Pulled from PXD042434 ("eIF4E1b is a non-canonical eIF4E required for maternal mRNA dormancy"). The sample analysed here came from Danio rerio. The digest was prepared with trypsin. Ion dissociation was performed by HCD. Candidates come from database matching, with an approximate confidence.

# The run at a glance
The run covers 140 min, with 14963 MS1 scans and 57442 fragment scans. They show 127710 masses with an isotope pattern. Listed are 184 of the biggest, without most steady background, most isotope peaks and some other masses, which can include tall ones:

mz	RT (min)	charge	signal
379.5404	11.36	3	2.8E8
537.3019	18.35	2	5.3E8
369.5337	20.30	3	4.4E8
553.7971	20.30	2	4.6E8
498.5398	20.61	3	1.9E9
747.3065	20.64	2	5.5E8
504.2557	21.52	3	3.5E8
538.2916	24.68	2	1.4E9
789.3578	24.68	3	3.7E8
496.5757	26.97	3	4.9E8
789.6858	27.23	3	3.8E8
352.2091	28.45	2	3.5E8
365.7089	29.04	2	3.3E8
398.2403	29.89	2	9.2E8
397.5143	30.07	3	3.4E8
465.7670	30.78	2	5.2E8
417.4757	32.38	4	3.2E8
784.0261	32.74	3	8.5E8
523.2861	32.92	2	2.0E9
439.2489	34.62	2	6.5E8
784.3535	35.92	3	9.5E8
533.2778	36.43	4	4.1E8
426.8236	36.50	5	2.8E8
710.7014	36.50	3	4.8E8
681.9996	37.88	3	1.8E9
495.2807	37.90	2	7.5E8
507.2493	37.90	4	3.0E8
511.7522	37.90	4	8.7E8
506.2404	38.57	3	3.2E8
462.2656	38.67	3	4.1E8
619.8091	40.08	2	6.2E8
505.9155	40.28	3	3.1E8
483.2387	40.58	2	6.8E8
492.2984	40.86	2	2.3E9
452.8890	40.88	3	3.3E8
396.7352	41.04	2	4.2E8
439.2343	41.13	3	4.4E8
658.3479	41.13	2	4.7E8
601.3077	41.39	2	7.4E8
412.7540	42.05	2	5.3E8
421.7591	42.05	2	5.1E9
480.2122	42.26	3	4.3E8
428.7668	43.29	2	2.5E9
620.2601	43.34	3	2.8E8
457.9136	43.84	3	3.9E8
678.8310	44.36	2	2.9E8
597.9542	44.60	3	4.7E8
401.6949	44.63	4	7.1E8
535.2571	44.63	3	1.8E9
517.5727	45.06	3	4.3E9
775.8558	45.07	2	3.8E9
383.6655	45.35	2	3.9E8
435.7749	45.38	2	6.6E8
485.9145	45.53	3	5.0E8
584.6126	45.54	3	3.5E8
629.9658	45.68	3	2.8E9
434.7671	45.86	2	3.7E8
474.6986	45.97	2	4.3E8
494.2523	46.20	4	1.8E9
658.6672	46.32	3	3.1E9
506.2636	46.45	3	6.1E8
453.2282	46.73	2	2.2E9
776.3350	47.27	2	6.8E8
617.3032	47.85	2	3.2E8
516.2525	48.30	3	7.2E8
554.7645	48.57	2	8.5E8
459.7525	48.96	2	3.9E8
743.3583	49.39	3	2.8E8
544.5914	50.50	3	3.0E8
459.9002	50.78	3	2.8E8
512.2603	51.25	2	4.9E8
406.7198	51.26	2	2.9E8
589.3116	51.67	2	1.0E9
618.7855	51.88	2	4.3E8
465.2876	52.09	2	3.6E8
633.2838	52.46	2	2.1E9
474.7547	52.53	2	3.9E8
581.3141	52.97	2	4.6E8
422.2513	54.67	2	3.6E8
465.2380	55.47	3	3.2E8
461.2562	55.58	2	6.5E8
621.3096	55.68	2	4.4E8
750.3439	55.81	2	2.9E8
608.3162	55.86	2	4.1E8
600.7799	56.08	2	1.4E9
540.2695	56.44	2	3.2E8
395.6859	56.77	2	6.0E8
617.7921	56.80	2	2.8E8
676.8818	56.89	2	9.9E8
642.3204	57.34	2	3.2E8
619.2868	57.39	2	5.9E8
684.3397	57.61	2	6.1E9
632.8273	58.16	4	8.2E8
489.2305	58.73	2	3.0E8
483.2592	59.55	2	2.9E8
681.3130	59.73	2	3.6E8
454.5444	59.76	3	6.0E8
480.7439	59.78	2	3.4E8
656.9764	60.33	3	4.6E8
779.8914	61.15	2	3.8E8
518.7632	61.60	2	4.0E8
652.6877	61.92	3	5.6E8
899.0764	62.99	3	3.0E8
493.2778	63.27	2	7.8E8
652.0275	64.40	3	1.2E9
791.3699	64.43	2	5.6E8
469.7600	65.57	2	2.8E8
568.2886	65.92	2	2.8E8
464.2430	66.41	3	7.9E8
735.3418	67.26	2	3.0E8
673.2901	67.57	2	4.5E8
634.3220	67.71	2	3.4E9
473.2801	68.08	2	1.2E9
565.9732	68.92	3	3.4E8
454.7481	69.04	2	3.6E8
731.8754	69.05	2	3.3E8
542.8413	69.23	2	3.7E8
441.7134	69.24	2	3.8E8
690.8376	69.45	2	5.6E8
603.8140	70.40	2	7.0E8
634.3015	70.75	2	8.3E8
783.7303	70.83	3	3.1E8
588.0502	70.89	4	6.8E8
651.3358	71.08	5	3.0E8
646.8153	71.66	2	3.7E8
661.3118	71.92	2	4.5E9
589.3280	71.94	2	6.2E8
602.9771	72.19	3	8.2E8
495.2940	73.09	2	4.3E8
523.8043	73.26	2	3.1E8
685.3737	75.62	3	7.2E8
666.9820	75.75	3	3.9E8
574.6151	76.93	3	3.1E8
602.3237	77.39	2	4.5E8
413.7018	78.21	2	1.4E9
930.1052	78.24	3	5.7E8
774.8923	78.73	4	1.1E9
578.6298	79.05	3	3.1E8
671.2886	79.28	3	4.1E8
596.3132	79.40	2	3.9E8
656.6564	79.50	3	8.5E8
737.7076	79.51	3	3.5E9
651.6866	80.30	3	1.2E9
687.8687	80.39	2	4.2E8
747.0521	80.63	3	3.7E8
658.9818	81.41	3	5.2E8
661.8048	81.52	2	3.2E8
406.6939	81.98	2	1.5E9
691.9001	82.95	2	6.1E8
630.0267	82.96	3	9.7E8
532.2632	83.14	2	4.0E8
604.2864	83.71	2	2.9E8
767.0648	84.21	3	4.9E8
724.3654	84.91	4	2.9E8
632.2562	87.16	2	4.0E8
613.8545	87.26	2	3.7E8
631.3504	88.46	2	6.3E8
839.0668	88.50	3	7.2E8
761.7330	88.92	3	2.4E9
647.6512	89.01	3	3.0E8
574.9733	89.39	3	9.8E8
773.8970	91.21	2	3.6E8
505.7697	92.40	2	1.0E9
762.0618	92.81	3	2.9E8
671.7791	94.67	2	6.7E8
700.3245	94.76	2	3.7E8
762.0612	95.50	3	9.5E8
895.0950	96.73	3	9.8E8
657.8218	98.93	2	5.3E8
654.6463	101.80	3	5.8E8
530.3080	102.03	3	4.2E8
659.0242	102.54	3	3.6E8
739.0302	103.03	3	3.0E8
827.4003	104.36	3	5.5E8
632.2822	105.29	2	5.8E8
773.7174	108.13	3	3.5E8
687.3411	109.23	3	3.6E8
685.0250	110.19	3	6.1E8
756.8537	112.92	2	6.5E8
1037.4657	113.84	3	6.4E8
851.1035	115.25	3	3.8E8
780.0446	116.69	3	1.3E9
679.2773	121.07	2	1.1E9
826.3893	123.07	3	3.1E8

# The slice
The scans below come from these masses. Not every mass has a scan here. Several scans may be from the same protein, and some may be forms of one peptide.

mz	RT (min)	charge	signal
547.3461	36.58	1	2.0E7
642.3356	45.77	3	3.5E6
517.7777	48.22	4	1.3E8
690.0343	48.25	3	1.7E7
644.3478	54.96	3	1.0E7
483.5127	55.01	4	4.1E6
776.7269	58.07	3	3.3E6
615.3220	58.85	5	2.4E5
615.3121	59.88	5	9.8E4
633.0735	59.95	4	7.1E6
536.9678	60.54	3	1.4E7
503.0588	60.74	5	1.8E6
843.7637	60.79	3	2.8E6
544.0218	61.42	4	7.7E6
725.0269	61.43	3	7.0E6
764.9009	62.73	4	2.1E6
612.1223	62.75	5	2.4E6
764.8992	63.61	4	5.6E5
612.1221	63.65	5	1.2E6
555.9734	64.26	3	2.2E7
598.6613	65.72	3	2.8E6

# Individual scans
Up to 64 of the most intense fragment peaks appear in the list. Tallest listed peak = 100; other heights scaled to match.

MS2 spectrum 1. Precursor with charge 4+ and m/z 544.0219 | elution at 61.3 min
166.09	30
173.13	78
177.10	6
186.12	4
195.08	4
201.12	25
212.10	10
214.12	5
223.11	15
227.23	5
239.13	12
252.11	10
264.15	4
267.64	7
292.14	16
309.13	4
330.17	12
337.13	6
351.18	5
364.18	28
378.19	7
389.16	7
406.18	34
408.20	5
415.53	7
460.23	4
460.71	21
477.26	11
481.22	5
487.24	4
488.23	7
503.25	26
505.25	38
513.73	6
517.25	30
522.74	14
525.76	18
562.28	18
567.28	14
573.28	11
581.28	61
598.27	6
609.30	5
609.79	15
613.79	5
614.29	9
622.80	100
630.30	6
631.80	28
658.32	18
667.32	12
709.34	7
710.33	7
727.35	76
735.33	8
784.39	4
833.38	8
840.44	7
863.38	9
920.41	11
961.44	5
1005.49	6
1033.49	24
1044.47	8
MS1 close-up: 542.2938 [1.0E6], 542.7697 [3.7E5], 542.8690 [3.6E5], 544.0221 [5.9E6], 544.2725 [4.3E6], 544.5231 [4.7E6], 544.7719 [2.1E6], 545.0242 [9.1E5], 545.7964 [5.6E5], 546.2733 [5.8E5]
Candidate: SIEMHHQGLQTALPGHNVGF [firm]
Protein: Elongation factor 1-alpha (eef1a1l3, Q7ZWA1)
Peak annotations: b11-H2O++ (622.80), a2 (173.13), y7 (727.35), b10++ (581.28), internal PGHNV (505.25), internal PGHN (406.18), y1 (166.09), b9++ (517.25), b11++ (631.80), y7++ (364.18), b2 (201.12), b9 (1033.49), b8++ (460.71), y18+++ (658.32), internal PGHNVG (562.28), internal PGH (292.14), y2 (223.11), b12++ (667.32), b3 (330.17), b8 (920.41), y5 (573.28), internal HN (252.11), b7 (863.38), b6 (735.33), y7-NH3 (710.33), y8 (840.44), a9 (1005.49), y6 (630.30), b5 (598.27), internal HNV (351.18), internal GHNV (408.20), internal NV (214.12), internal GHN (309.13), internal NV-CO (186.12)

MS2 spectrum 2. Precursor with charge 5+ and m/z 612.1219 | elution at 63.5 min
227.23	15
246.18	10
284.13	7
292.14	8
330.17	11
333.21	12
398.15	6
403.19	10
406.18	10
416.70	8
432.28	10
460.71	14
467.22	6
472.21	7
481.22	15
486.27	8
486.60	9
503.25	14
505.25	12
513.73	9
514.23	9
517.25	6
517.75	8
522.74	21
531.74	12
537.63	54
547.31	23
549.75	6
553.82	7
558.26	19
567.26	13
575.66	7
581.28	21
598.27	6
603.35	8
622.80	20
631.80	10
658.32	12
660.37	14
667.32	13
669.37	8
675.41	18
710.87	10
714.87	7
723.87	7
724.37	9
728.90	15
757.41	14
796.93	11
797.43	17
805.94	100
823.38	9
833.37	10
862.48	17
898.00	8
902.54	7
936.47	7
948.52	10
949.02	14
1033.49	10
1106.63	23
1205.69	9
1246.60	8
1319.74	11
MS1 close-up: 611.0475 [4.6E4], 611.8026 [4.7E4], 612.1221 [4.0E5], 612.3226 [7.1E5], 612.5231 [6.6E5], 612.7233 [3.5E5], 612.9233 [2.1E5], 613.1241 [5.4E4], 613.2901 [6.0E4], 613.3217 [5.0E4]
Compared with scan 1, this peptide measures about 883.51 Da heavier. Recurring here: scan 1's b3, b5, b8++, b9, b9++, b10++, b11++ and b12++. Moved by the same mass, divided by the ion's charge: that scan's y2 to 1106.63 (y10 here), y7++ to 805.94 (y15++ here).
Candidate: SIEMHHQGLQTALPGHNVGFNIKN[Deamidated]VSVK [firm]
Protein: Elongation factor 1-alpha (eef1a1l3, Q7ZWA1)
Peak annotations: y15++ (805.94), y15+++ (537.63), y10 (1106.63), y5 (547.31), b10++ (581.28), b11-H2O++ (622.80), y6 (675.41), y15-NH3++ (797.43), y16++ (862.48), y13++ (728.90), y18++ isotope (949.02), y14++ (757.41), y12++ (660.37), b8++ (460.71), b12++ (667.32), b12-H2O++ (658.32), internal PGHNV (505.25), y3 (333.21), y15-H2O++ (796.93), b3 (330.17), y12 (1319.74), y2 (246.18), b9 (1033.49), internal PGHN (406.18), y18++ (948.52), y4 (432.28), b11++ (631.80), y11 (1205.69), y13+++ isotope (486.60), b13++ isotope (724.37), internal PGH (292.14), y11++ (603.35), y13+++ (486.27), b9++ isotope (517.75), y17++ (898.00), y8 (902.54), b13++ (723.87), y10++ (553.82), internal EMH (398.15), b9++ (517.25), b5 (598.27)

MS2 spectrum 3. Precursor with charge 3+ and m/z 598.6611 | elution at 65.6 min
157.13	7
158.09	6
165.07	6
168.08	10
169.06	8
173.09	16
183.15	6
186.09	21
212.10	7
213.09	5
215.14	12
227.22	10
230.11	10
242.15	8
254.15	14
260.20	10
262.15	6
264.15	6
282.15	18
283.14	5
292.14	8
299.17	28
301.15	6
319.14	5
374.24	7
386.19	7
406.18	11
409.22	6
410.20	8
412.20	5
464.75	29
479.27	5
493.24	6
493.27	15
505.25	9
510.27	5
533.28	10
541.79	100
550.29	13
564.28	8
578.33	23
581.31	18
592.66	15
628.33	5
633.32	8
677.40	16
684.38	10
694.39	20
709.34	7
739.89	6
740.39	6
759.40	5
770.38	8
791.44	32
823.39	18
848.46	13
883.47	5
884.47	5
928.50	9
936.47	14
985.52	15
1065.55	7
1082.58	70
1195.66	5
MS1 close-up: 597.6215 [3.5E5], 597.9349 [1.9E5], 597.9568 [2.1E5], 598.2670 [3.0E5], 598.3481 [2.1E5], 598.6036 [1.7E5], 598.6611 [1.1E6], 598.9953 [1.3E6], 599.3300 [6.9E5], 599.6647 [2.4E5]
Candidate: QGLQTALPGHNVGFNIK [firm]
Protein: Elongation factor 1-alpha (eef1a1l3, Q7ZWA1)
Peak annotations: y10++ (541.79), y10 (1082.58), y7 (791.44), y8++ (464.75), b3 (299.17), y5 (578.33), b2 (186.09), b7-H2O (694.39), b6-H2O (581.31), b3-NH3 (282.15), y6 (677.40), internal TA (173.09), y9++ (493.27), y9 (985.52), prec-H2O+++ (592.66), b9-H2O (848.46), b11-H2O++ (550.29), internal PGHN (406.18), internal QT (230.11), y2 (260.20), y10-NH3++ (533.28), y13++ (684.38), b2-H2O (168.08), y8 (928.50), internal PGH (292.14), b4-NH3 (410.20), b2-NH3 (169.06), internal LQ (242.15), y10-NH3 (1065.55), internal QT-H2O (212.10), y3 (374.24), internal QTA (301.15), b4-H2O (409.22), y14-NH3++ isotope (740.39), y14-NH3++ (739.89), a2 (158.09), b13-H2O++ (628.33), internal QTA-H2O (283.14), internal GFN (319.14), b5-H2O (510.27), y11 (1195.66)

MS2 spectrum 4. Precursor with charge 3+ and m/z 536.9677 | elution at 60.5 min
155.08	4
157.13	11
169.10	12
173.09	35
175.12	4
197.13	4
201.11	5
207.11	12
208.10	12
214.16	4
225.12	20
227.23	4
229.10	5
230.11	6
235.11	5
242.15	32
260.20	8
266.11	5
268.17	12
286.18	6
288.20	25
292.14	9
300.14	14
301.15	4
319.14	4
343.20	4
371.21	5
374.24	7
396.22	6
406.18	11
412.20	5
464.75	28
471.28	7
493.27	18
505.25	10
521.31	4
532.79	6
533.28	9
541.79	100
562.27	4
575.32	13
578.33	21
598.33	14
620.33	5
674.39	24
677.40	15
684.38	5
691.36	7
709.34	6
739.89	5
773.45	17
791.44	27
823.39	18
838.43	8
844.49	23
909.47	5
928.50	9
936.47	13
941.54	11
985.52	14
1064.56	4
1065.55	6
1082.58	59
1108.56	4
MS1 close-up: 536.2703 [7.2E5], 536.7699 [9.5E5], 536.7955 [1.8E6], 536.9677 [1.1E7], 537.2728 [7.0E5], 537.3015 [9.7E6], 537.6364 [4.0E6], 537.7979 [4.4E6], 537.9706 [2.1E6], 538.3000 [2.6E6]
Relative to scan 3, this peptide measures about 185.08 Da lighter. Recurring here: that scan's y7, y8, y8++, y9, y9++, y10, y10++ and y13++.
Candidate: LQTALPGHNVGFNIK [firm]
Protein: Elongation factor 1-alpha (eef1a1l3, Q7ZWA1)
Peak annotations: y10++ (541.79), y10 (1082.58), internal TA (173.09), b2 (242.15), y8++ (464.75), y7 (791.44), y5 (578.33), b2-NH3 (225.12), y9++ (493.27), y6 (677.40), y11++ (598.33), y9 (985.52), internal LPG (268.17), internal PGHN (406.18), internal PGHNV (505.25), y8 (928.50), y10-NH3++ (533.28), internal PGH (292.14), y2 (260.20), y3 (374.24), internal TAL (286.18), y7++ (396.22), internal QT (230.11), y10-NH3 (1065.55), y13++ (684.38), y14-NH3++ (739.89), b3 (343.20), a2 (214.16), internal PGHNVG (562.27), internal GFN (319.14), internal PG (155.08), y4 (521.31), internal QTA (301.15)

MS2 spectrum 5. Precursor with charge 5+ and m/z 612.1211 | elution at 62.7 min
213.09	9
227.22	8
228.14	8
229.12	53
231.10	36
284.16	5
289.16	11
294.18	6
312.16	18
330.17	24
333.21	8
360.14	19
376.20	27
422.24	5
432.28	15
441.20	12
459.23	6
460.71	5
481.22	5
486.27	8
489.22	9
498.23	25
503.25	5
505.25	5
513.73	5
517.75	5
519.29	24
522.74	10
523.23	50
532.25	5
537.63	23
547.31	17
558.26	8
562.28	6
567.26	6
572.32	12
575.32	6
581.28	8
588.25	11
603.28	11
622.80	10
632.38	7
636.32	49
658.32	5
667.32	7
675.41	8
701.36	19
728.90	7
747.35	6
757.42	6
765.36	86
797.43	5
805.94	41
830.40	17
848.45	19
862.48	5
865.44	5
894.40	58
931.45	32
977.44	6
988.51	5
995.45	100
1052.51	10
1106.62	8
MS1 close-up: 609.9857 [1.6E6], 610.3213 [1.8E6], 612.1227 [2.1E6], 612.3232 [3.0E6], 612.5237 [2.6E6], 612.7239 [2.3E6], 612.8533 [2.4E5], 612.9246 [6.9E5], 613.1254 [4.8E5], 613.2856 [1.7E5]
Same precursor as scan 2. The peaks in common include that scan's y6, y10, y13++, y13+++, y14++, y15++, y15+++ and y16++.
Candidate: SIEMHHQGLQTALPGHNVGFNIKN[Deamidated]VSVK [good]
Protein: Elongation factor 1-alpha (eef1a1l3, Q7ZWA1)
Peak annotations: y15++ (805.94), b3 (330.17), y15+++ (537.63), b3-H2O (312.16), y5 (547.31), y4 (432.28), b11-H2O++ (622.80), y13+++ (486.27), b10++ (581.28), y6 (675.41), y3 (333.21), y10 (1106.62), y13++ (728.90), b12++ (667.32), internal PGHNVG (562.28), y16+++ (575.32), y14++ (757.42), b8++ (460.71), b12-H2O++ (658.32), internal PGHNV (505.25), y16++ (862.48), y15-NH3++ (797.43)

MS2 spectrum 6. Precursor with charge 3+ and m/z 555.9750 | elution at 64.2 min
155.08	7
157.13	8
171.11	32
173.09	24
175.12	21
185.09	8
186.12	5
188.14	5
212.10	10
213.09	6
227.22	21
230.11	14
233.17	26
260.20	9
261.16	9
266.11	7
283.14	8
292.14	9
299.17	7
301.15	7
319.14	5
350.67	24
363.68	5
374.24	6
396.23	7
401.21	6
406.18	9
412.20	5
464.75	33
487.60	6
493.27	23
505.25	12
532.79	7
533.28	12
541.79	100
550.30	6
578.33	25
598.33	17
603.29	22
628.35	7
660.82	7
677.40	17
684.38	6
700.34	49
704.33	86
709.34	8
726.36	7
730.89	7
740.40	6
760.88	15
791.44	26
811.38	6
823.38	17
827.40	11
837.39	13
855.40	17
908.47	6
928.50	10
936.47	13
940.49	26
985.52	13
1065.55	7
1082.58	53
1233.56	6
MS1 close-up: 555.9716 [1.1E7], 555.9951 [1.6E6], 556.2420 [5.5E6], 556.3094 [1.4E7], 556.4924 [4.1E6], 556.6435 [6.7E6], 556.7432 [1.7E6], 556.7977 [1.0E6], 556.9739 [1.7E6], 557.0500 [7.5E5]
Relative to scan 4, this peptide measures about 57.02 Da heavier. Shared peaks include that scan's y8, y8++, y9, y9++, y10, y10++, y11++ and y13++. Moved by the same mass: scan 4's b2 to 299.17 (b3 here).
Candidate: GLQTALPGHNVGFNIK [firm]
Protein: Elongation factor 1-alpha (eef1a1l3, Q7ZWA1)
Peak annotations: y10++ (541.79), y10 (1082.58), y8++ (464.75), b2 (171.11), y7 (791.44), y5 (578.33), internal TA (173.09), y9++ (493.27), y6 (677.40), y11++ (598.33), internal QT (230.11), y9 (985.52), y10-NH3++ (533.28), internal PGHNV (505.25), internal QT-H2O (212.10), y8 (928.50), internal PGH (292.14), y2 (260.20), internal PGHN (406.18), y4++ (261.16), internal QTA-H2O (283.14), y7++ (396.23), internal PG (155.08), b3 (299.17), y10-NH3 (1065.55), internal QTA (301.15), y3 (374.24), prec-NH3+++ (550.30), y13++ (684.38), internal GFN (319.14)

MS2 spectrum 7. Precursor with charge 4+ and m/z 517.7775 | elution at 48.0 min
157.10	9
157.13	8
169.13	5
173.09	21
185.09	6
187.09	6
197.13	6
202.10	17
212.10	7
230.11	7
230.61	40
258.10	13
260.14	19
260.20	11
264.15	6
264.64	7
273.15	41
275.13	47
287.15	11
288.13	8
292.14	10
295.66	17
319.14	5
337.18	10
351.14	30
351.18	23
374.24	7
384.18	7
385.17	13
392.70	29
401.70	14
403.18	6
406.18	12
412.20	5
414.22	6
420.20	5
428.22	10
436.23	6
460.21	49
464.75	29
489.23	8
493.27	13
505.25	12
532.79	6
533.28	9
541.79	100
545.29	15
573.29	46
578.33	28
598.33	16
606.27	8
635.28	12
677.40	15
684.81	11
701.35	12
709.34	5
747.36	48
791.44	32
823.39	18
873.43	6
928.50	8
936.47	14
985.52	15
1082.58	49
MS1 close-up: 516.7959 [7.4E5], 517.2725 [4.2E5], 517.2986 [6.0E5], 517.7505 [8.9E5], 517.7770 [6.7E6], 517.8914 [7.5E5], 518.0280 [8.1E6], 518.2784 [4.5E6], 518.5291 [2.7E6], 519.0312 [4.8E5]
Relative to scan 3, the neutral mass is about 274.12 Da heavier. The peaks in common include that scan's y6, y7, y8, y8++, y9, y9++, y10 and y10++. Shifted by that mass: scan 3's b2 to 460.21 (b4 here), b3 to 573.29 (b5 here).
Candidate: HHQGLQTALPGHNVGFNIK [firm]
Protein: Elongation factor 1-alpha (eef1a1l3, Q7ZWA1)
Peak annotations: y10++ (541.79), y10 (1082.58), b4 (460.21), b2 (275.13), b5 (573.29), b4++ (230.61), y7 (791.44), y8++ (464.75), b7-H2O++ (392.70), y5 (578.33), b6++ (351.18), internal TA (173.09), b3++ (202.10), y11++ (598.33), y6 (677.40), y9 (985.52), a5 (545.29), b7++ (401.70), b3-H2O (385.17), y9++ (493.27), internal PGHNV (505.25), internal PGHN (406.18), b6 (701.35), b5++ (287.15), y2 (260.20), b8-H2O++ (428.22), internal PGH (292.14), b10-H2O++ (533.28), internal VG (157.10), y8 (928.50), y3 (374.24), internal QT-H2O (212.10), internal QT (230.11), b8 (873.43), b3 (403.18), internal HQGL (436.23), internal GFN (319.14)

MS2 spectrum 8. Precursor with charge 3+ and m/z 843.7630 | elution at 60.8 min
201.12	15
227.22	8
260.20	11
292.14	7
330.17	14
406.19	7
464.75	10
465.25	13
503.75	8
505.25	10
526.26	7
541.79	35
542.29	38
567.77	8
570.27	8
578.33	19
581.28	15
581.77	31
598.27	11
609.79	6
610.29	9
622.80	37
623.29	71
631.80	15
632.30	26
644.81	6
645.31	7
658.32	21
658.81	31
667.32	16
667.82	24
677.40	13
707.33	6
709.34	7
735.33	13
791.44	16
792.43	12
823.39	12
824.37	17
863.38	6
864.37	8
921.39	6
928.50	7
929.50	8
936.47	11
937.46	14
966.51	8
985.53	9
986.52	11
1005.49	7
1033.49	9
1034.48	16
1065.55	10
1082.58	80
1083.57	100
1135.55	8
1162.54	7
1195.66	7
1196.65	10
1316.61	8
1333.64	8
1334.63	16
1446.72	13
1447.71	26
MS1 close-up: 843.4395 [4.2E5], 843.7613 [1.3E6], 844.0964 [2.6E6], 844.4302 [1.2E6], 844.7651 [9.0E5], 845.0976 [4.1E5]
Relative to scan 1, the neutral mass is about 356.21 Da heavier. Shared peaks include that scan's b2, b3, b5 and b6.
Candidate: SIEMHHQ[Deamidated]GLQTALPGHNVGFNIK [fair]; else SIEMHHQGLQ[Deamidated]TALPGHNVGFNIK [speculative]
These differ only in where the modification sits.
Protein: Elongation factor 1-alpha (eef1a1l3, Q7ZWA1)
Peak annotations (top candidate): y10 (1082.58), b11-H2O++ (623.29), y10++ isotope (542.29), y10++ (541.79), b12-H2O++ (658.81), b10++ (581.77), b11++ (632.30), b13 (1447.71), b12++ (667.82), y5 (578.33), b9 (1034.48), y7 (791.44), b12 (1334.63), b2 (201.12), b3 (330.17), y6 (677.40), b6 (735.33), b5 (598.27), y2 (260.20), y10-NH3 (1065.55), y8++ (464.75), internal PGHNV (505.25), y9 (985.53), b21++ (1135.55), b7 (864.37), y18++ (966.51), b12-H2O (1316.61), a5 (570.27), internal PGHN (406.19), b10 (1162.54), internal PGH (292.14), y8 (928.50), y11 (1195.66), a6 (707.33), b8 (921.39)

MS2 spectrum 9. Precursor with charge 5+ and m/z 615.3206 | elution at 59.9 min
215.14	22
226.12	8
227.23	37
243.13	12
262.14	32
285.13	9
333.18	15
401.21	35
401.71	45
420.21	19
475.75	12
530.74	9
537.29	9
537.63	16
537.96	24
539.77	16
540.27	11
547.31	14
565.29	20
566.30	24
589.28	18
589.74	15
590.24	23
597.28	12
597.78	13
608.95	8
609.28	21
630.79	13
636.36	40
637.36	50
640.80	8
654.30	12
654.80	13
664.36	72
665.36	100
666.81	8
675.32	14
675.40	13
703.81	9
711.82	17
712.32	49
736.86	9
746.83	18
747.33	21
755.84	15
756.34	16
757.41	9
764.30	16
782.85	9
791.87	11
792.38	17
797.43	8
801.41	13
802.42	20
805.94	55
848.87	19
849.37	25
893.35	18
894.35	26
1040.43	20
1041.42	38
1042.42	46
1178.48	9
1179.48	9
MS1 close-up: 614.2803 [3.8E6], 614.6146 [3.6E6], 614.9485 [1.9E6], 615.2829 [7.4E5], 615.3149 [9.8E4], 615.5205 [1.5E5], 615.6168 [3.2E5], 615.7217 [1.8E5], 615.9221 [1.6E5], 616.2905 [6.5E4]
Relative to scan 2, the neutral mass is about 15.99 Da heavier. Recurring here: that scan's y5, y6, y14++, y15++ and y15+++. Shifted by that mass, divided by the ion's charge: scan 2's b10++ to 589.28, b12++ to 675.32.
Candidate: SIEM[Oxidation]HHQGLQTALPGHNVGFNIKN[Deamidated]VSVK [tentative]
Protein: Elongation factor 1-alpha (eef1a1l3, Q7ZWA1), if the peptide is right
Peak annotations: y15++ (805.94), y15+++ isotope (537.96), b10++ (589.28), y15+++ (537.63), b12++ (675.32), y5 (547.31), b11-H2O++ (630.79), y6 (675.40), y14++ (757.41), y15-NH3++ (797.43), b12-NH3++ (666.81)

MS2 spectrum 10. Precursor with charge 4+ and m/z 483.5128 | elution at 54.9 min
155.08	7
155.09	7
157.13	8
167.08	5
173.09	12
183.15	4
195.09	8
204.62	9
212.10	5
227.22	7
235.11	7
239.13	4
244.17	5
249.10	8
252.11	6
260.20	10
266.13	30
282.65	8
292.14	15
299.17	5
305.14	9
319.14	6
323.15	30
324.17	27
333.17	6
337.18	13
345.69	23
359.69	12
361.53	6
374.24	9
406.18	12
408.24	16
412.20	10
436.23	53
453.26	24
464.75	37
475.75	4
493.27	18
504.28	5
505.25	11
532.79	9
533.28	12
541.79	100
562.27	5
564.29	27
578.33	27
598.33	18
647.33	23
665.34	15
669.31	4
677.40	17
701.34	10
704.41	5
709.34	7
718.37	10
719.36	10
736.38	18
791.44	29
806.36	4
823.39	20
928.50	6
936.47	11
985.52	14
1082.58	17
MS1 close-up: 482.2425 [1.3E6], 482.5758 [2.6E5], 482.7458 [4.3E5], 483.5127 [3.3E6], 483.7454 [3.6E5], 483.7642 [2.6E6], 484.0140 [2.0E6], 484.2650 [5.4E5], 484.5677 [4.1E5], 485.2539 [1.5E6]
Compared with scan 7, the neutral mass is about 137.06 Da lighter. Recurring here: scan 7's y7, y8, y8++, y9, y9++, y10, y10++ and y11++. Moved by the same mass, divided by the ion's charge: scan 7's b3 to 266.13 (b2 here), b4 to 323.15 (b3 here), b5 to 436.23 (b4 here), b6 to 564.29 (b5 here), b6++ to 282.65 (b5++ here).
Candidate: HQGLQTALPGHNVGFNIK [firm]
Protein: Elongation factor 1-alpha (eef1a1l3, Q7ZWA1)
Peak annotations: y10++ (541.79), b4 (436.23), y8++ (464.75), b2 (266.13), b3 (323.15), y7 (791.44), b5 (564.29), y5 (578.33), b6-H2O++ (324.17), b6-H2O (647.33), b7 (736.38), y9++ (493.27), y11++ (598.33), y6 (677.40), y10 (1082.58), a4 (408.24), b6 (665.34), internal PGH (292.14), y9 (985.52), internal PGHN (406.18), internal TA (173.09), b7-H2O++ (359.69), y10-NH3++ (533.28), internal PGHNV (505.25), b7-H2O (718.37), y2 (260.20), b7-NH3 (719.36), b3-H2O (305.14), y3 (374.24), internal GH (195.09), b5++ (282.65), b2-NH3 (249.10), internal PG (155.08), b6++ (333.17), y10+++ (361.53), internal GFN (319.14), y8 (928.50), internal HN (252.11), internal QGL (299.17), y4-NH3 (504.28), internal PGHNVG (562.27)

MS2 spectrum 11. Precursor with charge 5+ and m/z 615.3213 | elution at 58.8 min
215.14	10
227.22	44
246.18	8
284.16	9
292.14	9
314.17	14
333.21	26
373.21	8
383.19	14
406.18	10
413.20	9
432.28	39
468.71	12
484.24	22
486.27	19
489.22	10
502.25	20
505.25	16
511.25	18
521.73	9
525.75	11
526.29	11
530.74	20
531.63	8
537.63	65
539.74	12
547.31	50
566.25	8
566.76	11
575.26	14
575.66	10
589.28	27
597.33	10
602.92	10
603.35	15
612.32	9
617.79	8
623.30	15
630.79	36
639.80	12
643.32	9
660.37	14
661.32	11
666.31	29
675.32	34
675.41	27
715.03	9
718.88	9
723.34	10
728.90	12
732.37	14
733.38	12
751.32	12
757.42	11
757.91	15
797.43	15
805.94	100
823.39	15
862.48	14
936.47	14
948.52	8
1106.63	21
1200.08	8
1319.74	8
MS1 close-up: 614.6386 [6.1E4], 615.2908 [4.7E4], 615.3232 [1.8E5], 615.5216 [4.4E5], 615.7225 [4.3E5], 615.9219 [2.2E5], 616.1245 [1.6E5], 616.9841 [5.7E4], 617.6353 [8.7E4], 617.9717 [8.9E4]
Against scan 2, the neutral mass is about 16.00 Da heavier. Recurring here: that scan's y12++, y13++, y13+++, y14++, y15++, y15+++, y16++ and y18++. Moved by the same mass, divided by the ion's charge: scan 2's b8++ to 468.71, b10++ to 589.28, b11++ to 639.80, b12++ to 675.32.
Candidate: SIEM[Oxidation]HHQGLQTALPGHNVGFNIKN[Deamidated]VSVK [firm]
Protein: Elongation factor 1-alpha (eef1a1l3, Q7ZWA1)
Peak annotations: y15++ (805.94), y15+++ (537.63), y5 (547.31), y4 (432.28), b11-H2O++ (630.79), b12++ (675.32), b12-H2O++ (666.31), y6 (675.41), b10++ (589.28), y3 (333.21), y10 (1106.63), y13+++ (486.27), internal PGHNV (505.25), y15-NH3++ (797.43), b17+++ (623.30), y11++ (603.35), y14++ isotope (757.91), y16++ (862.48), y12++ (660.37), y13++ (728.90), b11++ (639.80), b6 (751.32), b8++ (468.71), y14++ (757.42), internal PGHN (406.18), internal PGH (292.14), b4-CH4SO (413.20), y2 (246.18), y18++ (948.52), y12 (1319.74)

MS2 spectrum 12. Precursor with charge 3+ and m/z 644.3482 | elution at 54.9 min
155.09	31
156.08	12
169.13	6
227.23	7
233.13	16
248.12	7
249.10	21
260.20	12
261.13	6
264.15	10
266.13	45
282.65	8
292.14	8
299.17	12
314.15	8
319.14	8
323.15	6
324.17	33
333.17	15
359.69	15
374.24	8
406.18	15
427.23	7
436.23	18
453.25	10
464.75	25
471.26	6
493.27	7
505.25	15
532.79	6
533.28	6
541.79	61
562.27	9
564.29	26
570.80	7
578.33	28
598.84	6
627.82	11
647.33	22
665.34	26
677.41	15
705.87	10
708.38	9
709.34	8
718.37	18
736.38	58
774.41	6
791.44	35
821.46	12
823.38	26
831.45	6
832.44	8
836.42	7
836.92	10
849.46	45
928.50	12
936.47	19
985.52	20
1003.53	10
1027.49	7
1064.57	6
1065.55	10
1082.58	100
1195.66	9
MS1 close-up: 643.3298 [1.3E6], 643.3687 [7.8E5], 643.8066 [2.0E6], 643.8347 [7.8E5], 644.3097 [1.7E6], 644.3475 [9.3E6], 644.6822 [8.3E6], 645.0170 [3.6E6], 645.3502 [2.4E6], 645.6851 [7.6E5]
Same neutral mass as scan 10, at another charge and at about the same time. The peaks in common include that scan's y3, y5, y7, y8, y8++, y9, y10 and y10++.
Candidate: HQGLQTALPGHNVGFNIK [firm]
Protein: Elongation factor 1-alpha (eef1a1l3, Q7ZWA1)
Peak annotations: y10 (1082.58), y10++ (541.79), b7 (736.38), b8 (849.46), b2 (266.13), y7 (791.44), b6-H2O++ (324.17), y5 (578.33), b5 (564.29), b6 (665.34), y8++ (464.75), b6-H2O (647.33), b2-NH3 (249.10), y9 (985.52), b4 (436.23), b7-H2O (718.37), b6++ (333.17), b7-H2O++ (359.69), internal PGHNV (505.25), internal PGHN (406.18), internal QGL (299.17), a8 (821.46), y8 (928.50), y2 (260.20), b12++ (627.82), b10 (1003.53), y10-NH3 (1065.55), b14++ (705.87), b16++ isotope (836.92), internal PGHNVG (562.27), a7 (708.38), y11 (1195.66), internal PGH (292.14), b5++ (282.65), y3 (374.24), internal GFN (319.14), b11++ (570.80), b16++ (836.42), internal QGLQ (427.23), b2-H2O (248.12), y7-NH3 (774.41), b3 (323.15), y10-NH3++ (533.28), b8-H2O (831.45)

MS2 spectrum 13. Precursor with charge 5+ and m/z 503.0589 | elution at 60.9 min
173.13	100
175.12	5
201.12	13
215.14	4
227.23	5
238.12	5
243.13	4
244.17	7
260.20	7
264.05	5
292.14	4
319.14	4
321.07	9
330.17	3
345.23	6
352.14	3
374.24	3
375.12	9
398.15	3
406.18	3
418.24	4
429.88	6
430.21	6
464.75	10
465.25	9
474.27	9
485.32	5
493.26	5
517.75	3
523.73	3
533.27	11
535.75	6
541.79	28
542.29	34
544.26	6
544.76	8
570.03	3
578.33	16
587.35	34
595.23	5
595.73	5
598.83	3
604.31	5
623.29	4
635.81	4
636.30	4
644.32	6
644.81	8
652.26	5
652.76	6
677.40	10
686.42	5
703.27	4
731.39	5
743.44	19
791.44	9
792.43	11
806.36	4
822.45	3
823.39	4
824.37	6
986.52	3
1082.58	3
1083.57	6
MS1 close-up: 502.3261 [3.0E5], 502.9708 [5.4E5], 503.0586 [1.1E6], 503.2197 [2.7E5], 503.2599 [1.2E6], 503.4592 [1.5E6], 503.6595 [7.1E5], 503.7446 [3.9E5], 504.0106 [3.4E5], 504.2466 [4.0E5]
Candidate: SIEMHHQGLQ[Ammonia-loss]TALPGHNVGFNIK [speculative]; else SIEMHHQ[Ammonia-loss]GLQTALPGHNVGFNIK [speculative]
These differ only in where the modification sits.
Protein: Elongation factor 1-alpha (eef1a1l3, Q7ZWA1), if the peptide is right
Peak annotations (top candidate): a2 (173.13), y10++ (541.79), y5 (578.33), b2 (201.12), y6 (677.40), y8++ (464.75), y7 (791.44), y2 (260.20), y14-NH3++ (731.39), y9++ (493.26), internal IE (243.13), internal PGH (292.14), internal IE-CO (215.14), internal GFN (319.14), b11++ (623.29), internal EMH (398.15), internal PGHN (406.18), y3 (374.24), b3 (330.17), y10 (1082.58)

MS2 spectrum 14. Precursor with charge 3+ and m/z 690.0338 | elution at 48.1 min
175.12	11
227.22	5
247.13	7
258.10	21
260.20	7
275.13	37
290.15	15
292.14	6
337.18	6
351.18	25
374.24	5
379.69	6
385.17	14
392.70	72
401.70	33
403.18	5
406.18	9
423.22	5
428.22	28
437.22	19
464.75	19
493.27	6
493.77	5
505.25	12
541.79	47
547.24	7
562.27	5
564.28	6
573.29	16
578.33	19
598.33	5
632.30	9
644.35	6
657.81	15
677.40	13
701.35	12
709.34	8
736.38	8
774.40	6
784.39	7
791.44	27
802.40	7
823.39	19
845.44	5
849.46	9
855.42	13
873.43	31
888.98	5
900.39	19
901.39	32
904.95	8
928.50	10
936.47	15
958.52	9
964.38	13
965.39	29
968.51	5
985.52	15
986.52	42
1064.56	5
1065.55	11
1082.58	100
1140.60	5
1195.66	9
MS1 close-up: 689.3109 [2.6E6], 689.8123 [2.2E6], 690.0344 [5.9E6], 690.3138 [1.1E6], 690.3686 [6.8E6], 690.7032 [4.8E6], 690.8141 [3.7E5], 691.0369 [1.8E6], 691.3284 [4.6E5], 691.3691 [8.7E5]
Same neutral mass as scan 7, in a different charge state and at about the same time. The peaks in common include that scan's y6, y7, y8, y8++, y9, y10, y10++ and y11++.
Candidate: HHQGLQTALPGHNVGFNIK [firm]
Protein: Elongation factor 1-alpha (eef1a1l3, Q7ZWA1)
Peak annotations: y10 (1082.58), b7-H2O++ (392.70), y10++ (541.79), b9 (986.52), b2 (275.13), b7++ (401.70), b8 (873.43), b8-H2O++ (428.22), y7 (791.44), b6++ (351.18), y5 (578.33), b8++ (437.22), y8++ (464.75), b5 (573.29), y9 (985.52), b3-H2O (385.17), y6 (677.40), b8-H2O (855.42), b6 (701.35), internal PGHNV (505.25), b10-H2O (1065.55), y8 (928.50), a9 (958.52), internal PGHN (406.18), y11 (1195.66), b17++ (904.95), b7 (802.40), a2 (247.13), b7-H2O (784.39), y2 (260.20), b15++ (774.40), y18+++ (644.35), internal PGH (292.14), b9-H2O (968.51), b9++ (493.77), b3 (403.18), a8 (845.44), internal PGHNVG (562.27), b11 (1140.60), y17-NH3++ (888.98), y11++ (598.33), y3 (374.24)

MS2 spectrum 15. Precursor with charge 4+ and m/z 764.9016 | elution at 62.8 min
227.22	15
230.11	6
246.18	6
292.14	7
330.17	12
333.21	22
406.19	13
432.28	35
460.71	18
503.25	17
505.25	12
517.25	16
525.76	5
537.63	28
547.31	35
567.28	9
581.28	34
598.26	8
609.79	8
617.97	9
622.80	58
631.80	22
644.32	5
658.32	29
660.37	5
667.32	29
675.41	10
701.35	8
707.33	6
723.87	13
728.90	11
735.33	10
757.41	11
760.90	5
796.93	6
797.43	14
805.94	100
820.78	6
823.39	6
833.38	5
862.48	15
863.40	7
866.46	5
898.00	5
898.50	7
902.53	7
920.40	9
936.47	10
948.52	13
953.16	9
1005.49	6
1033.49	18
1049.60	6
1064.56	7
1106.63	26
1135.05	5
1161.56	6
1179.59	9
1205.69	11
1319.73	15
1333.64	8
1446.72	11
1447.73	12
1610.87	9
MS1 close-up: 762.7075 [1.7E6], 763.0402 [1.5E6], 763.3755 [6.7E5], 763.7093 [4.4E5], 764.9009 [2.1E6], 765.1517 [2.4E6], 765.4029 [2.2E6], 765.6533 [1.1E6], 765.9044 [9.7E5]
Same neutral mass as scan 2, in a different charge state. Recurring here: scan 2's y12++, y13++, y14++, y15++, y15+++, y16++, y17++ and y18++.
Candidate: SIEMHHQGLQTALPGHNVGFNIKN[Deamidated]VSVK [firm]
Protein: Elongation factor 1-alpha (eef1a1l3, Q7ZWA1)
Peak annotations: y15++ (805.94), b11-H2O++ (622.80), y5 (547.31), y4 (432.28), b10++ (581.28), b12-H2O++ (658.32), b12++ (667.32), y15+++ (537.63), y10 (1106.63), b11++ (631.80), y3 (333.21), b9 (1033.49), b8++ (460.71), b9++ (517.25), y12 (1319.73), y16++ (862.48), y15-NH3++ (797.43), internal PGHN (406.19), b13++ (723.87), y18++ (948.52), b3 (330.17), internal PGHNV (505.25), b13 isotope (1447.73), b13 (1446.72), y14++ (757.41), y11 (1205.69), y13++ (728.90), y6 (675.41), b6 (735.33), y15 (1610.87), b17+++ (617.97), b8 (920.40), b5 (598.26), b12 (1333.64), y17++ isotope (898.50), y8 (902.53), internal PGH (292.14), internal QT (230.11), b10 (1161.56), y2 (246.18), y15-H2O++ (796.93), a9 (1005.49), a6 (707.33), y9 (1049.60), b21++ (1135.05), y12++ (660.37), y17++ (898.00)

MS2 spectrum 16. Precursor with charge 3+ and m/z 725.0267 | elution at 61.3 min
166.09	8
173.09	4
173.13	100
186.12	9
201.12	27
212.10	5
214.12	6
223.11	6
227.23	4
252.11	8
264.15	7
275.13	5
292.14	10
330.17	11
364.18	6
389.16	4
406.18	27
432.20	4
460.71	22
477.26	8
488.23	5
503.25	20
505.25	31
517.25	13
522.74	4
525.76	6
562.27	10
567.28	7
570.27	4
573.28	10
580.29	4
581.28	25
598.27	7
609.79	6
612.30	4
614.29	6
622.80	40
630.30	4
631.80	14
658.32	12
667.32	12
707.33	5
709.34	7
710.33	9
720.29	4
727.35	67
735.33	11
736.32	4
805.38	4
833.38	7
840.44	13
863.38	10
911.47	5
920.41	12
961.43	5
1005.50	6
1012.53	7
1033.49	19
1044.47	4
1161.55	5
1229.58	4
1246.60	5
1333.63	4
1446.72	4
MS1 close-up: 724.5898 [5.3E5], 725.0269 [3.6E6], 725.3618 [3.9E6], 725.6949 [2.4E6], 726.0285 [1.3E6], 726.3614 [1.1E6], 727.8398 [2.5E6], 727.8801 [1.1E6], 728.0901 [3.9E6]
The same neutral mass as scan 1, in a different charge state and at about the same time. Recurring here: that scan's b12++, y1, y2, y5, y6, y7, y7++ and y8.
Candidate: SIEMHHQGLQTALPGHNVGF [firm]
Protein: Elongation factor 1-alpha (eef1a1l3, Q7ZWA1)
Peak annotations: a2 (173.13), y7 (727.35), b11-H2O++ (622.80), internal PGHNV (505.25), internal PGHN (406.18), b2 (201.12), b10++ (581.28), b8++ (460.71), b9 (1033.49), b11++ (631.80), b9++ (517.25), y8 (840.44), b12++ (667.32), b8 (920.41), b12-H2O++ (658.32), b3 (330.17), b6 (735.33), y5 (573.28), internal PGH (292.14), b7 (863.38), internal PGHNVG (562.27), y7-NH3 (710.33), internal NV-CO (186.12), y1 (166.09), internal HN (252.11), b5 (598.27), y10 (1012.53), y2 (223.11), internal NV (214.12), a9 (1005.50), y7++ (364.18), y9 (911.47), a6 (707.33), internal HH (275.13), b10 (1161.55), a5 (570.27), b13 (1446.72), b7++ (432.20), y6 (630.30), internal TA (173.09), b12 (1333.63)

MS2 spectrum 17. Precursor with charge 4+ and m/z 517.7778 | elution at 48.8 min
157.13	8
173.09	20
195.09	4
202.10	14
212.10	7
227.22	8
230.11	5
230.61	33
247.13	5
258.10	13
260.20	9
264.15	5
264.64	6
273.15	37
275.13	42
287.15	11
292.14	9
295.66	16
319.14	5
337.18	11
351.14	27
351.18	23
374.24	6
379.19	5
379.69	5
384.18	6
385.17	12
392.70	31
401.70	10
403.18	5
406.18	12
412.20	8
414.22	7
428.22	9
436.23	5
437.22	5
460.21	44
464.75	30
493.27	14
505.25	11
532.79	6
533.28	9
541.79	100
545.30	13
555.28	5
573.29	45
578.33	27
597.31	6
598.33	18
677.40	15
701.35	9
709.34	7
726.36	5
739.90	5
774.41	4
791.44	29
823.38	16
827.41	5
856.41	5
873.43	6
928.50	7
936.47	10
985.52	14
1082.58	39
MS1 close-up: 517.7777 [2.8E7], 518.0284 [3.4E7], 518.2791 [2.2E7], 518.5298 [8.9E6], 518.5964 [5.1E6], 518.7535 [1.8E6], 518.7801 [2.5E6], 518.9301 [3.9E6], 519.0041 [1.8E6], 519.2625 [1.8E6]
Same precursor as scan 7. Recurring here: scan 7's y7, y8, y8++, y9, y9++, y10, y10++ and y11++.
Candidate: HHQGLQTALPGHNVGFNIK [firm]
Protein: Elongation factor 1-alpha (eef1a1l3, Q7ZWA1)
Peak annotations: y10++ (541.79), b5 (573.29), b4 (460.21), b2 (275.13), y10 (1082.58), b4++ (230.61), b7-H2O++ (392.70), y8++ (464.75), y7 (791.44), y5 (578.33), b6++ (351.18), internal TA (173.09), y11++ (598.33), y6 (677.40), y9++ (493.27), b3++ (202.10), y9 (985.52), a5 (545.30), b3-H2O (385.17), internal PGHN (406.18), internal PGHNV (505.25), b5++ (287.15), b7++ (401.70), internal PGH (292.14), y2 (260.20), b6 (701.35), b8-H2O++ (428.22), b10-H2O++ (533.28), y8 (928.50), internal QT-H2O (212.10), y3 (374.24), b8 (873.43), internal QT (230.11), y14-NH3++ (739.90), b3 (403.18), b8++ (437.22), a2 (247.13), internal GFN (319.14), internal HQGL (436.23), b8-NH3 (856.41), b5-H2O (555.28), y7-NH3 (774.41), internal GH (195.09)

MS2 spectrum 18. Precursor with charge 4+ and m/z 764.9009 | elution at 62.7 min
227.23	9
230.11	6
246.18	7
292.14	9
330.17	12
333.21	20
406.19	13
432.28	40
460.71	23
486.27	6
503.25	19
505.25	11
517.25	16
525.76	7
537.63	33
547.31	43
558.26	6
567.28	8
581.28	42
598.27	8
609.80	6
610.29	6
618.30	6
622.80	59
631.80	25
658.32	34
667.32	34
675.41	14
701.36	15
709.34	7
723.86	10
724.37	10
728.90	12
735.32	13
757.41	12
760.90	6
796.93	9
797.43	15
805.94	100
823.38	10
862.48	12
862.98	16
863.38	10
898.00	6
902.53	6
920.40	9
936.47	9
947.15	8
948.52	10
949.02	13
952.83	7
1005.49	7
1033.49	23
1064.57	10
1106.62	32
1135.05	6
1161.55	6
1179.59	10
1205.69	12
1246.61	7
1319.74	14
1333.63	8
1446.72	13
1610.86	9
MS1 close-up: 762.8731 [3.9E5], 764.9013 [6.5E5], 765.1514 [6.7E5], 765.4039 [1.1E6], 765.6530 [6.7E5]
The same neutral mass as scan 2, in a different charge state. Shared peaks include scan 2's y13++, y13+++, y14++, y15++, y15+++, y16++, y17++ and y18++.
Candidate: SIEMHHQGLQTALPGHNVGFNIKN[Deamidated]VSVK [firm]
Protein: Elongation factor 1-alpha (eef1a1l3, Q7ZWA1)
Peak annotations: y15++ (805.94), b11-H2O++ (622.80), y5 (547.31), b10++ (581.28), y4 (432.28), b12++ (667.32), b12-H2O++ (658.32), y15+++ (537.63), y10 (1106.62), b11++ (631.80), b9 (1033.49), b8++ (460.71), y3 (333.21), y16++ isotope (862.98), b9++ (517.25), y15-NH3++ (797.43), y6 (675.41), y12 (1319.74), y18++ isotope (949.02), b13 (1446.72), internal PGHN (406.19), b6 (735.32), y13++ (728.90), y11 (1205.69), y14++ (757.41), b3 (330.17), y16++ (862.48), y18++ (948.52), b7 (863.38), b13++ isotope (724.37), b13++ (723.86), y15 (1610.86), y15-H2O++ (796.93), b8 (920.40), internal PGH (292.14), b5 (598.27), b12 (1333.63), y26+++ (952.83), a9 (1005.49), y2 (246.18), y17++ (898.00), b10 (1161.55), internal QT (230.11), y13+++ (486.27), y8 (902.53), b21++ (1135.05)

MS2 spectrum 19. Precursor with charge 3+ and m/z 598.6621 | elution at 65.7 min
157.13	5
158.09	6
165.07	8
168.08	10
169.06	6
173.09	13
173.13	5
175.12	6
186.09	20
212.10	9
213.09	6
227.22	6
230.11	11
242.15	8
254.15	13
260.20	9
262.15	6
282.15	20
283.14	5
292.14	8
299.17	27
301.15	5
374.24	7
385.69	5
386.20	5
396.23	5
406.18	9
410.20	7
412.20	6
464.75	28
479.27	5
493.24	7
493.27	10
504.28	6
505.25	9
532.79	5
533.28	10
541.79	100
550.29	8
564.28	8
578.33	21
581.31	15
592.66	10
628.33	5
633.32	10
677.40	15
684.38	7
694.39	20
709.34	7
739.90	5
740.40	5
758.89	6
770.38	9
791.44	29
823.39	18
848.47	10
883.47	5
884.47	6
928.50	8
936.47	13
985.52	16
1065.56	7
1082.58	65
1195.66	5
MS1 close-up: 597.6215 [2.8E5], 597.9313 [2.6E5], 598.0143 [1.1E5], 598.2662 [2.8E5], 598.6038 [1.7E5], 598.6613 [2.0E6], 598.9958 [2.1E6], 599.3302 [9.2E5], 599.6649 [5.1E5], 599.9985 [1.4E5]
Same precursor as scan 3 and at about the same time. Shared peaks include that scan's y8, y8++, y9, y9++, y10, y10++, y11 and y13++.
Candidate: QGLQTALPGHNVGFNIK [firm]
Protein: Elongation factor 1-alpha (eef1a1l3, Q7ZWA1)
Peak annotations: y10++ (541.79), y10 (1082.58), y7 (791.44), y8++ (464.75), b3 (299.17), y5 (578.33), b2 (186.09), b7-H2O (694.39), b3-NH3 (282.15), y9 (985.52), b6-H2O (581.31), y6 (677.40), internal TA (173.09), internal QT (230.11), y9++ (493.27), prec-H2O+++ (592.66), b2-H2O (168.08), b9-H2O (848.47), y10-NH3++ (533.28), internal QT-H2O (212.10), y2 (260.20), internal PGHN (406.18), b11-H2O++ (550.29), y8 (928.50), internal PGH (292.14), internal LQ (242.15), y3 (374.24), y13++ (684.38), y10-NH3 (1065.56), b4-NH3 (410.20), b2-NH3 (169.06), y4-NH3 (504.28), a2 (158.09), b15-H2O++ (758.89), y14-NH3++ isotope (740.40), y11 (1195.66), y7++ (396.23), y14-NH3++ (739.90), internal QTA-H2O (283.14), internal QTA (301.15), b13-H2O++ (628.33)

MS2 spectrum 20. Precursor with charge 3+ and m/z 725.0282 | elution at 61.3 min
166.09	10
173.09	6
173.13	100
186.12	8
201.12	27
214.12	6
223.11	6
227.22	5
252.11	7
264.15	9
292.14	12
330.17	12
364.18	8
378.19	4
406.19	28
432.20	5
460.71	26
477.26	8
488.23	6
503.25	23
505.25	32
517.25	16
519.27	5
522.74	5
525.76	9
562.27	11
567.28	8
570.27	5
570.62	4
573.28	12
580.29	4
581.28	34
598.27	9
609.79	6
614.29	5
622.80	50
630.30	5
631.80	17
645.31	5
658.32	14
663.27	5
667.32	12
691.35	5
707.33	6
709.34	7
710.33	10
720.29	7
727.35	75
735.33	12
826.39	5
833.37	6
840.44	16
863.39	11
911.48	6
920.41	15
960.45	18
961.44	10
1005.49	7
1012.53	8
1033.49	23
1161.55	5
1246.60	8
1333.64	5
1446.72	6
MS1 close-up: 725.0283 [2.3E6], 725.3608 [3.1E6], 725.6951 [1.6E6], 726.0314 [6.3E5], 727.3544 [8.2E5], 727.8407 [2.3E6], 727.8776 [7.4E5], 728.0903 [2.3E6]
The same neutral mass as scan 1, at another charge and at about the same time. The peaks in common include that scan's b12++, y1, y2, y5, y6, y7, y7++ and y8.
Candidate: SIEMHHQGLQTALPGHNVGF [firm]
Protein: Elongation factor 1-alpha (eef1a1l3, Q7ZWA1)
Peak annotations: a2 (173.13), y7 (727.35), b11-H2O++ (622.80), b10++ (581.28), internal PGHNV (505.25), internal PGHN (406.19), b2 (201.12), b8++ (460.71), b9 (1033.49), b11++ (631.80), y8 (840.44), b9++ (517.25), b8 (920.41), b12-H2O++ (658.32), b12++ (667.32), internal PGH (292.14), b3 (330.17), b6 (735.33), y5 (573.28), internal PGHNVG (562.27), b7 (863.39), y7-NH3 (710.33), y1 (166.09), b5 (598.27), internal NV-CO (186.12), y7++ (364.18), y10 (1012.53), a9 (1005.49), internal HN (252.11), y2 (223.11), y9 (911.48), a6 (707.33), internal NV (214.12), internal TA (173.09), b13 (1446.72), b7++ (432.20), b10 (1161.55), b12 (1333.64), a5 (570.27), y6 (630.30)

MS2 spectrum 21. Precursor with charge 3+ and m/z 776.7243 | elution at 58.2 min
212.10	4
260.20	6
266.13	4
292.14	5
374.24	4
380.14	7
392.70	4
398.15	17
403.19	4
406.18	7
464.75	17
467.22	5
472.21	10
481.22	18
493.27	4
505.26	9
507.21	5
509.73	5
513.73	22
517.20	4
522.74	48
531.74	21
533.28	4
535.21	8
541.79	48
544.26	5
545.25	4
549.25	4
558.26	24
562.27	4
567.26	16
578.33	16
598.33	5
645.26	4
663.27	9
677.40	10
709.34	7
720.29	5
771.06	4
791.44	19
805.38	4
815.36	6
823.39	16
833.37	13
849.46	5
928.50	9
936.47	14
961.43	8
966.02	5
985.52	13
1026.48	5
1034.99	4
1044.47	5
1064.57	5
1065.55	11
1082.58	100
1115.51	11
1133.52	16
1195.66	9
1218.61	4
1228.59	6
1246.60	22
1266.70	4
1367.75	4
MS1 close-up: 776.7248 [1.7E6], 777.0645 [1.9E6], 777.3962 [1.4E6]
Compared with scan 17, the neutral mass is about 260.07 Da heavier. Recurring here: scan 17's y7, y8, y8++, y9, y9++, y10, y10++ and y11++. Shifted by that mass, divided by the ion's charge: that scan's b3 to 663.27 (b5 here), b4 to 720.29 (b6 here), b5 to 833.37 (b7 here), b6 to 961.43 (b8 here), b6++ to 481.22 (b8++ here).
Candidate: EMHHQGLQTALPGHNVGFNIK [good]
Protein: Elongation factor 1-alpha (eef1a1l3, Q7ZWA1)
Peak annotations: y10 (1082.58), b9-H2O++ (522.74), y10++ (541.79), b10-H2O++ (558.26), b11 (1246.60), b9++ (531.74), y7 (791.44), b8++ (481.22), y8++ (464.75), b3 (398.15), y5 (578.33), b10++ (567.26), b10 (1133.52), b7 (833.37), y9 (985.52), b10-H2O (1115.51), y10-NH3 (1065.55), y6 (677.40), b8-H2O++ (472.21), y8 (928.50), internal PGHNV (505.26), y11 (1195.66), b5 (663.27), b4 (535.21), b8 (961.43), internal PGHN (406.18), b3-H2O (380.14), b11-H2O (1228.59), b7-H2O (815.36), y2 (260.20), b9-H2O (1044.47), internal PGH (292.14), a4 (507.21), b6 (720.29), y18++ (966.02), y11++ (598.33), b19-NH3++ (1026.48), a7 (805.38), y3 (374.24), internal PGHNVG (562.27), b19++ (1034.99), y12 (1266.70), y10-NH3++ (533.28), y9++ (493.27), internal HQ (266.13), a11 (1218.61), y13 (1367.75), prec-NH3+++ (771.06), b5-H2O (645.26), b4-H2O (517.20)

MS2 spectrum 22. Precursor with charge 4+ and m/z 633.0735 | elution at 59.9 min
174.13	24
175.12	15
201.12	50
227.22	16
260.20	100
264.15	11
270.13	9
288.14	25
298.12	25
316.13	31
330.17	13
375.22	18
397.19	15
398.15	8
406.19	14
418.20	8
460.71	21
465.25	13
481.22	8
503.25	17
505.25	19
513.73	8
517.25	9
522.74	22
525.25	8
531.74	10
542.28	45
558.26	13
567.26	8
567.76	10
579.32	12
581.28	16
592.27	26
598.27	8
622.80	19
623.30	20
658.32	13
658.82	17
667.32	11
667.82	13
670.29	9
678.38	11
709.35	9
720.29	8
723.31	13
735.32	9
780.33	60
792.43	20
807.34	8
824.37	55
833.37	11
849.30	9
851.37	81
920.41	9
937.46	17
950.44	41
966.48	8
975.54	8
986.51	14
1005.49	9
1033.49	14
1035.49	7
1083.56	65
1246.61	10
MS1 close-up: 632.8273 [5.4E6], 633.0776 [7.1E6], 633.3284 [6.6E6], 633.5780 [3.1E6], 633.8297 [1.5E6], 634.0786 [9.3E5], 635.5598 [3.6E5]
Against scan 5, this peptide measures about 527.30 Da lighter. The peaks in common include that scan's b3, b8++, b10++ and b12++. Moved by the same mass, divided by the ion's charge: that scan's y10 to 579.32 (y5 here), y13++ to 465.25 (y8++ here), y15++ to 542.28 (y10++ here).
Candidate: SIEMHHQGLQTALPGHNVGFN[Deamidated]IK [firm]
Protein: Elongation factor 1-alpha (eef1a1l3, Q7ZWA1)
Peak annotations: y2 (260.20), y10 (1083.56), b2 (201.12), y10++ (542.28), b8++ (460.71), b11-H2O++ isotope (623.30), y7 (792.43), b11-H2O++ (622.80), internal PGHNV (505.25), y3 (375.22), b12-H2O++ isotope (658.82), b10++ (581.28), internal PGHN (406.19), b9 (1033.49), y9 (986.51), b3 (330.17), b12++ isotope (667.82), b12-H2O++ (658.32), y8++ (465.25), y5 (579.32), b12++ (667.32), y6 (678.38), b8 (920.41), b9++ (517.25), a9 (1005.49), b6 (735.32), b5 (598.27), internal EMH (398.15)

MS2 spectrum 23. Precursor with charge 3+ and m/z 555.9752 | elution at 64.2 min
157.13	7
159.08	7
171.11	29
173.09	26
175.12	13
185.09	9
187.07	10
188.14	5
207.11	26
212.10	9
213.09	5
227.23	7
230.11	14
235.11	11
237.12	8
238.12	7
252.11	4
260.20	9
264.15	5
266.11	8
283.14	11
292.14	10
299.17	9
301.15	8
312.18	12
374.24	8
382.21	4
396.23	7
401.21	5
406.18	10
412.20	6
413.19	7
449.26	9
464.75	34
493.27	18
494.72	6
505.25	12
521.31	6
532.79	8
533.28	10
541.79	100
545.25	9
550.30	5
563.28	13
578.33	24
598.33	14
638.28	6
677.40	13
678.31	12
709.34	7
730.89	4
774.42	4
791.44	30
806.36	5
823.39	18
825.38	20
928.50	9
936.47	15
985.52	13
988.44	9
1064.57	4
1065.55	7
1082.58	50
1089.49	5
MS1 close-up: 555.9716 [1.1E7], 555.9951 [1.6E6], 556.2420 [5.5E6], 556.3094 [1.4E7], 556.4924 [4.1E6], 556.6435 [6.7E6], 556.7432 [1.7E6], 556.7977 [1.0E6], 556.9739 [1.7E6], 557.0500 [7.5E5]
The same precursor as scan 6 and at about the same time. The peaks in common include scan 6's y7++, y8, y8++, y9, y9++, y10, y10++ and y11++.
Candidate: GLQTALPGHNVGFNIK [firm]
Protein: Elongation factor 1-alpha (eef1a1l3, Q7ZWA1)
Peak annotations: y10++ (541.79), y10 (1082.58), y8++ (464.75), y7 (791.44), b2 (171.11), internal TA (173.09), y5 (578.33), y9++ (493.27), y11++ (598.33), internal QT (230.11), y6 (677.40), y9 (985.52), internal PGHNV (505.25), internal QTA-H2O (283.14), internal PGH (292.14), internal PGHN (406.18), y10-NH3++ (533.28), y8 (928.50), y2 (260.20), internal QT-H2O (212.10), b3 (299.17), y3 (374.24), internal QTA (301.15), y7++ (396.23), y10-NH3 (1065.55), y4 (521.31), prec-NH3+++ (550.30), y7-NH3 (774.42), b4-H2O (382.21), internal HN (252.11)

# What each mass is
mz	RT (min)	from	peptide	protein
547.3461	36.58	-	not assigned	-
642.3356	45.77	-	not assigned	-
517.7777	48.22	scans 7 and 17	HHQGLQTALPGHNVGFNIK	eef1a1l3
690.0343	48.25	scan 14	HHQGLQTALPGHNVGFNIK	eef1a1l3
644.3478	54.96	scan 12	HQGLQTALPGHNVGFNIK	eef1a1l3
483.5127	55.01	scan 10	HQGLQTALPGHNVGFNIK	eef1a1l3
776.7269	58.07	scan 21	EMHHQGLQTALPGHNVGFNIK	eef1a1l3
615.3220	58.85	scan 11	SIEM[Oxidation]HHQGLQTALPGHNVGFNIKN[Deamidated]VSVK	eef1a1l3
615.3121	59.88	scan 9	SIEM[Oxidation]HHQGLQTALPGHNVGFNIKN[Deamidated]VSVK (uncertain)	eef1a1l3, if the peptide is right
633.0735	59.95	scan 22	SIEMHHQGLQTALPGHNVGFN[Deamidated]IK	eef1a1l3
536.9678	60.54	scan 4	LQTALPGHNVGFNIK	eef1a1l3
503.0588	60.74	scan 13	SIEMHHQGLQ[Ammonia-loss]TALPGHNVGFNIK (only a guess)	eef1a1l3, if the peptide is right
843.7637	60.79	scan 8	SIEMHHQ[Deamidated]GLQTALPGHNVGFNIK (site uncertain)	eef1a1l3
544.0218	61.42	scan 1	SIEMHHQGLQTALPGHNVGF	eef1a1l3
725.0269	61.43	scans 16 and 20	SIEMHHQGLQTALPGHNVGF	eef1a1l3
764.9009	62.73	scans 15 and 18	SIEMHHQGLQTALPGHNVGFNIKN[Deamidated]VSVK	eef1a1l3
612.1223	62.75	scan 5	SIEMHHQGLQTALPGHNVGFNIKN[Deamidated]VSVK	eef1a1l3
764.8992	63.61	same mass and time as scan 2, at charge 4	SIEMHHQGLQTALPGHNVGFNIKN[Deamidated]VSVK	eef1a1l3
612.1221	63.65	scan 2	SIEMHHQGLQTALPGHNVGFNIKN[Deamidated]VSVK	eef1a1l3
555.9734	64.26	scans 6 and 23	GLQTALPGHNVGFNIK	eef1a1l3
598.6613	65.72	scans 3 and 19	QGLQTALPGHNVGFNIK	eef1a1l3

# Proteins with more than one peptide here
- Scans 1, 2, 3, 4, 5, 6, 7, 8, 10, 11, 12, 14, 15, 16, 17, 18, 19, 20, 21, 22 and 23: 9 peptides of Elongation factor 1-alpha (eef1a1l3, Q7ZWA1). These scans cover residues 316-343 of its 483 residues. Scans 9 and 13 may belong here too.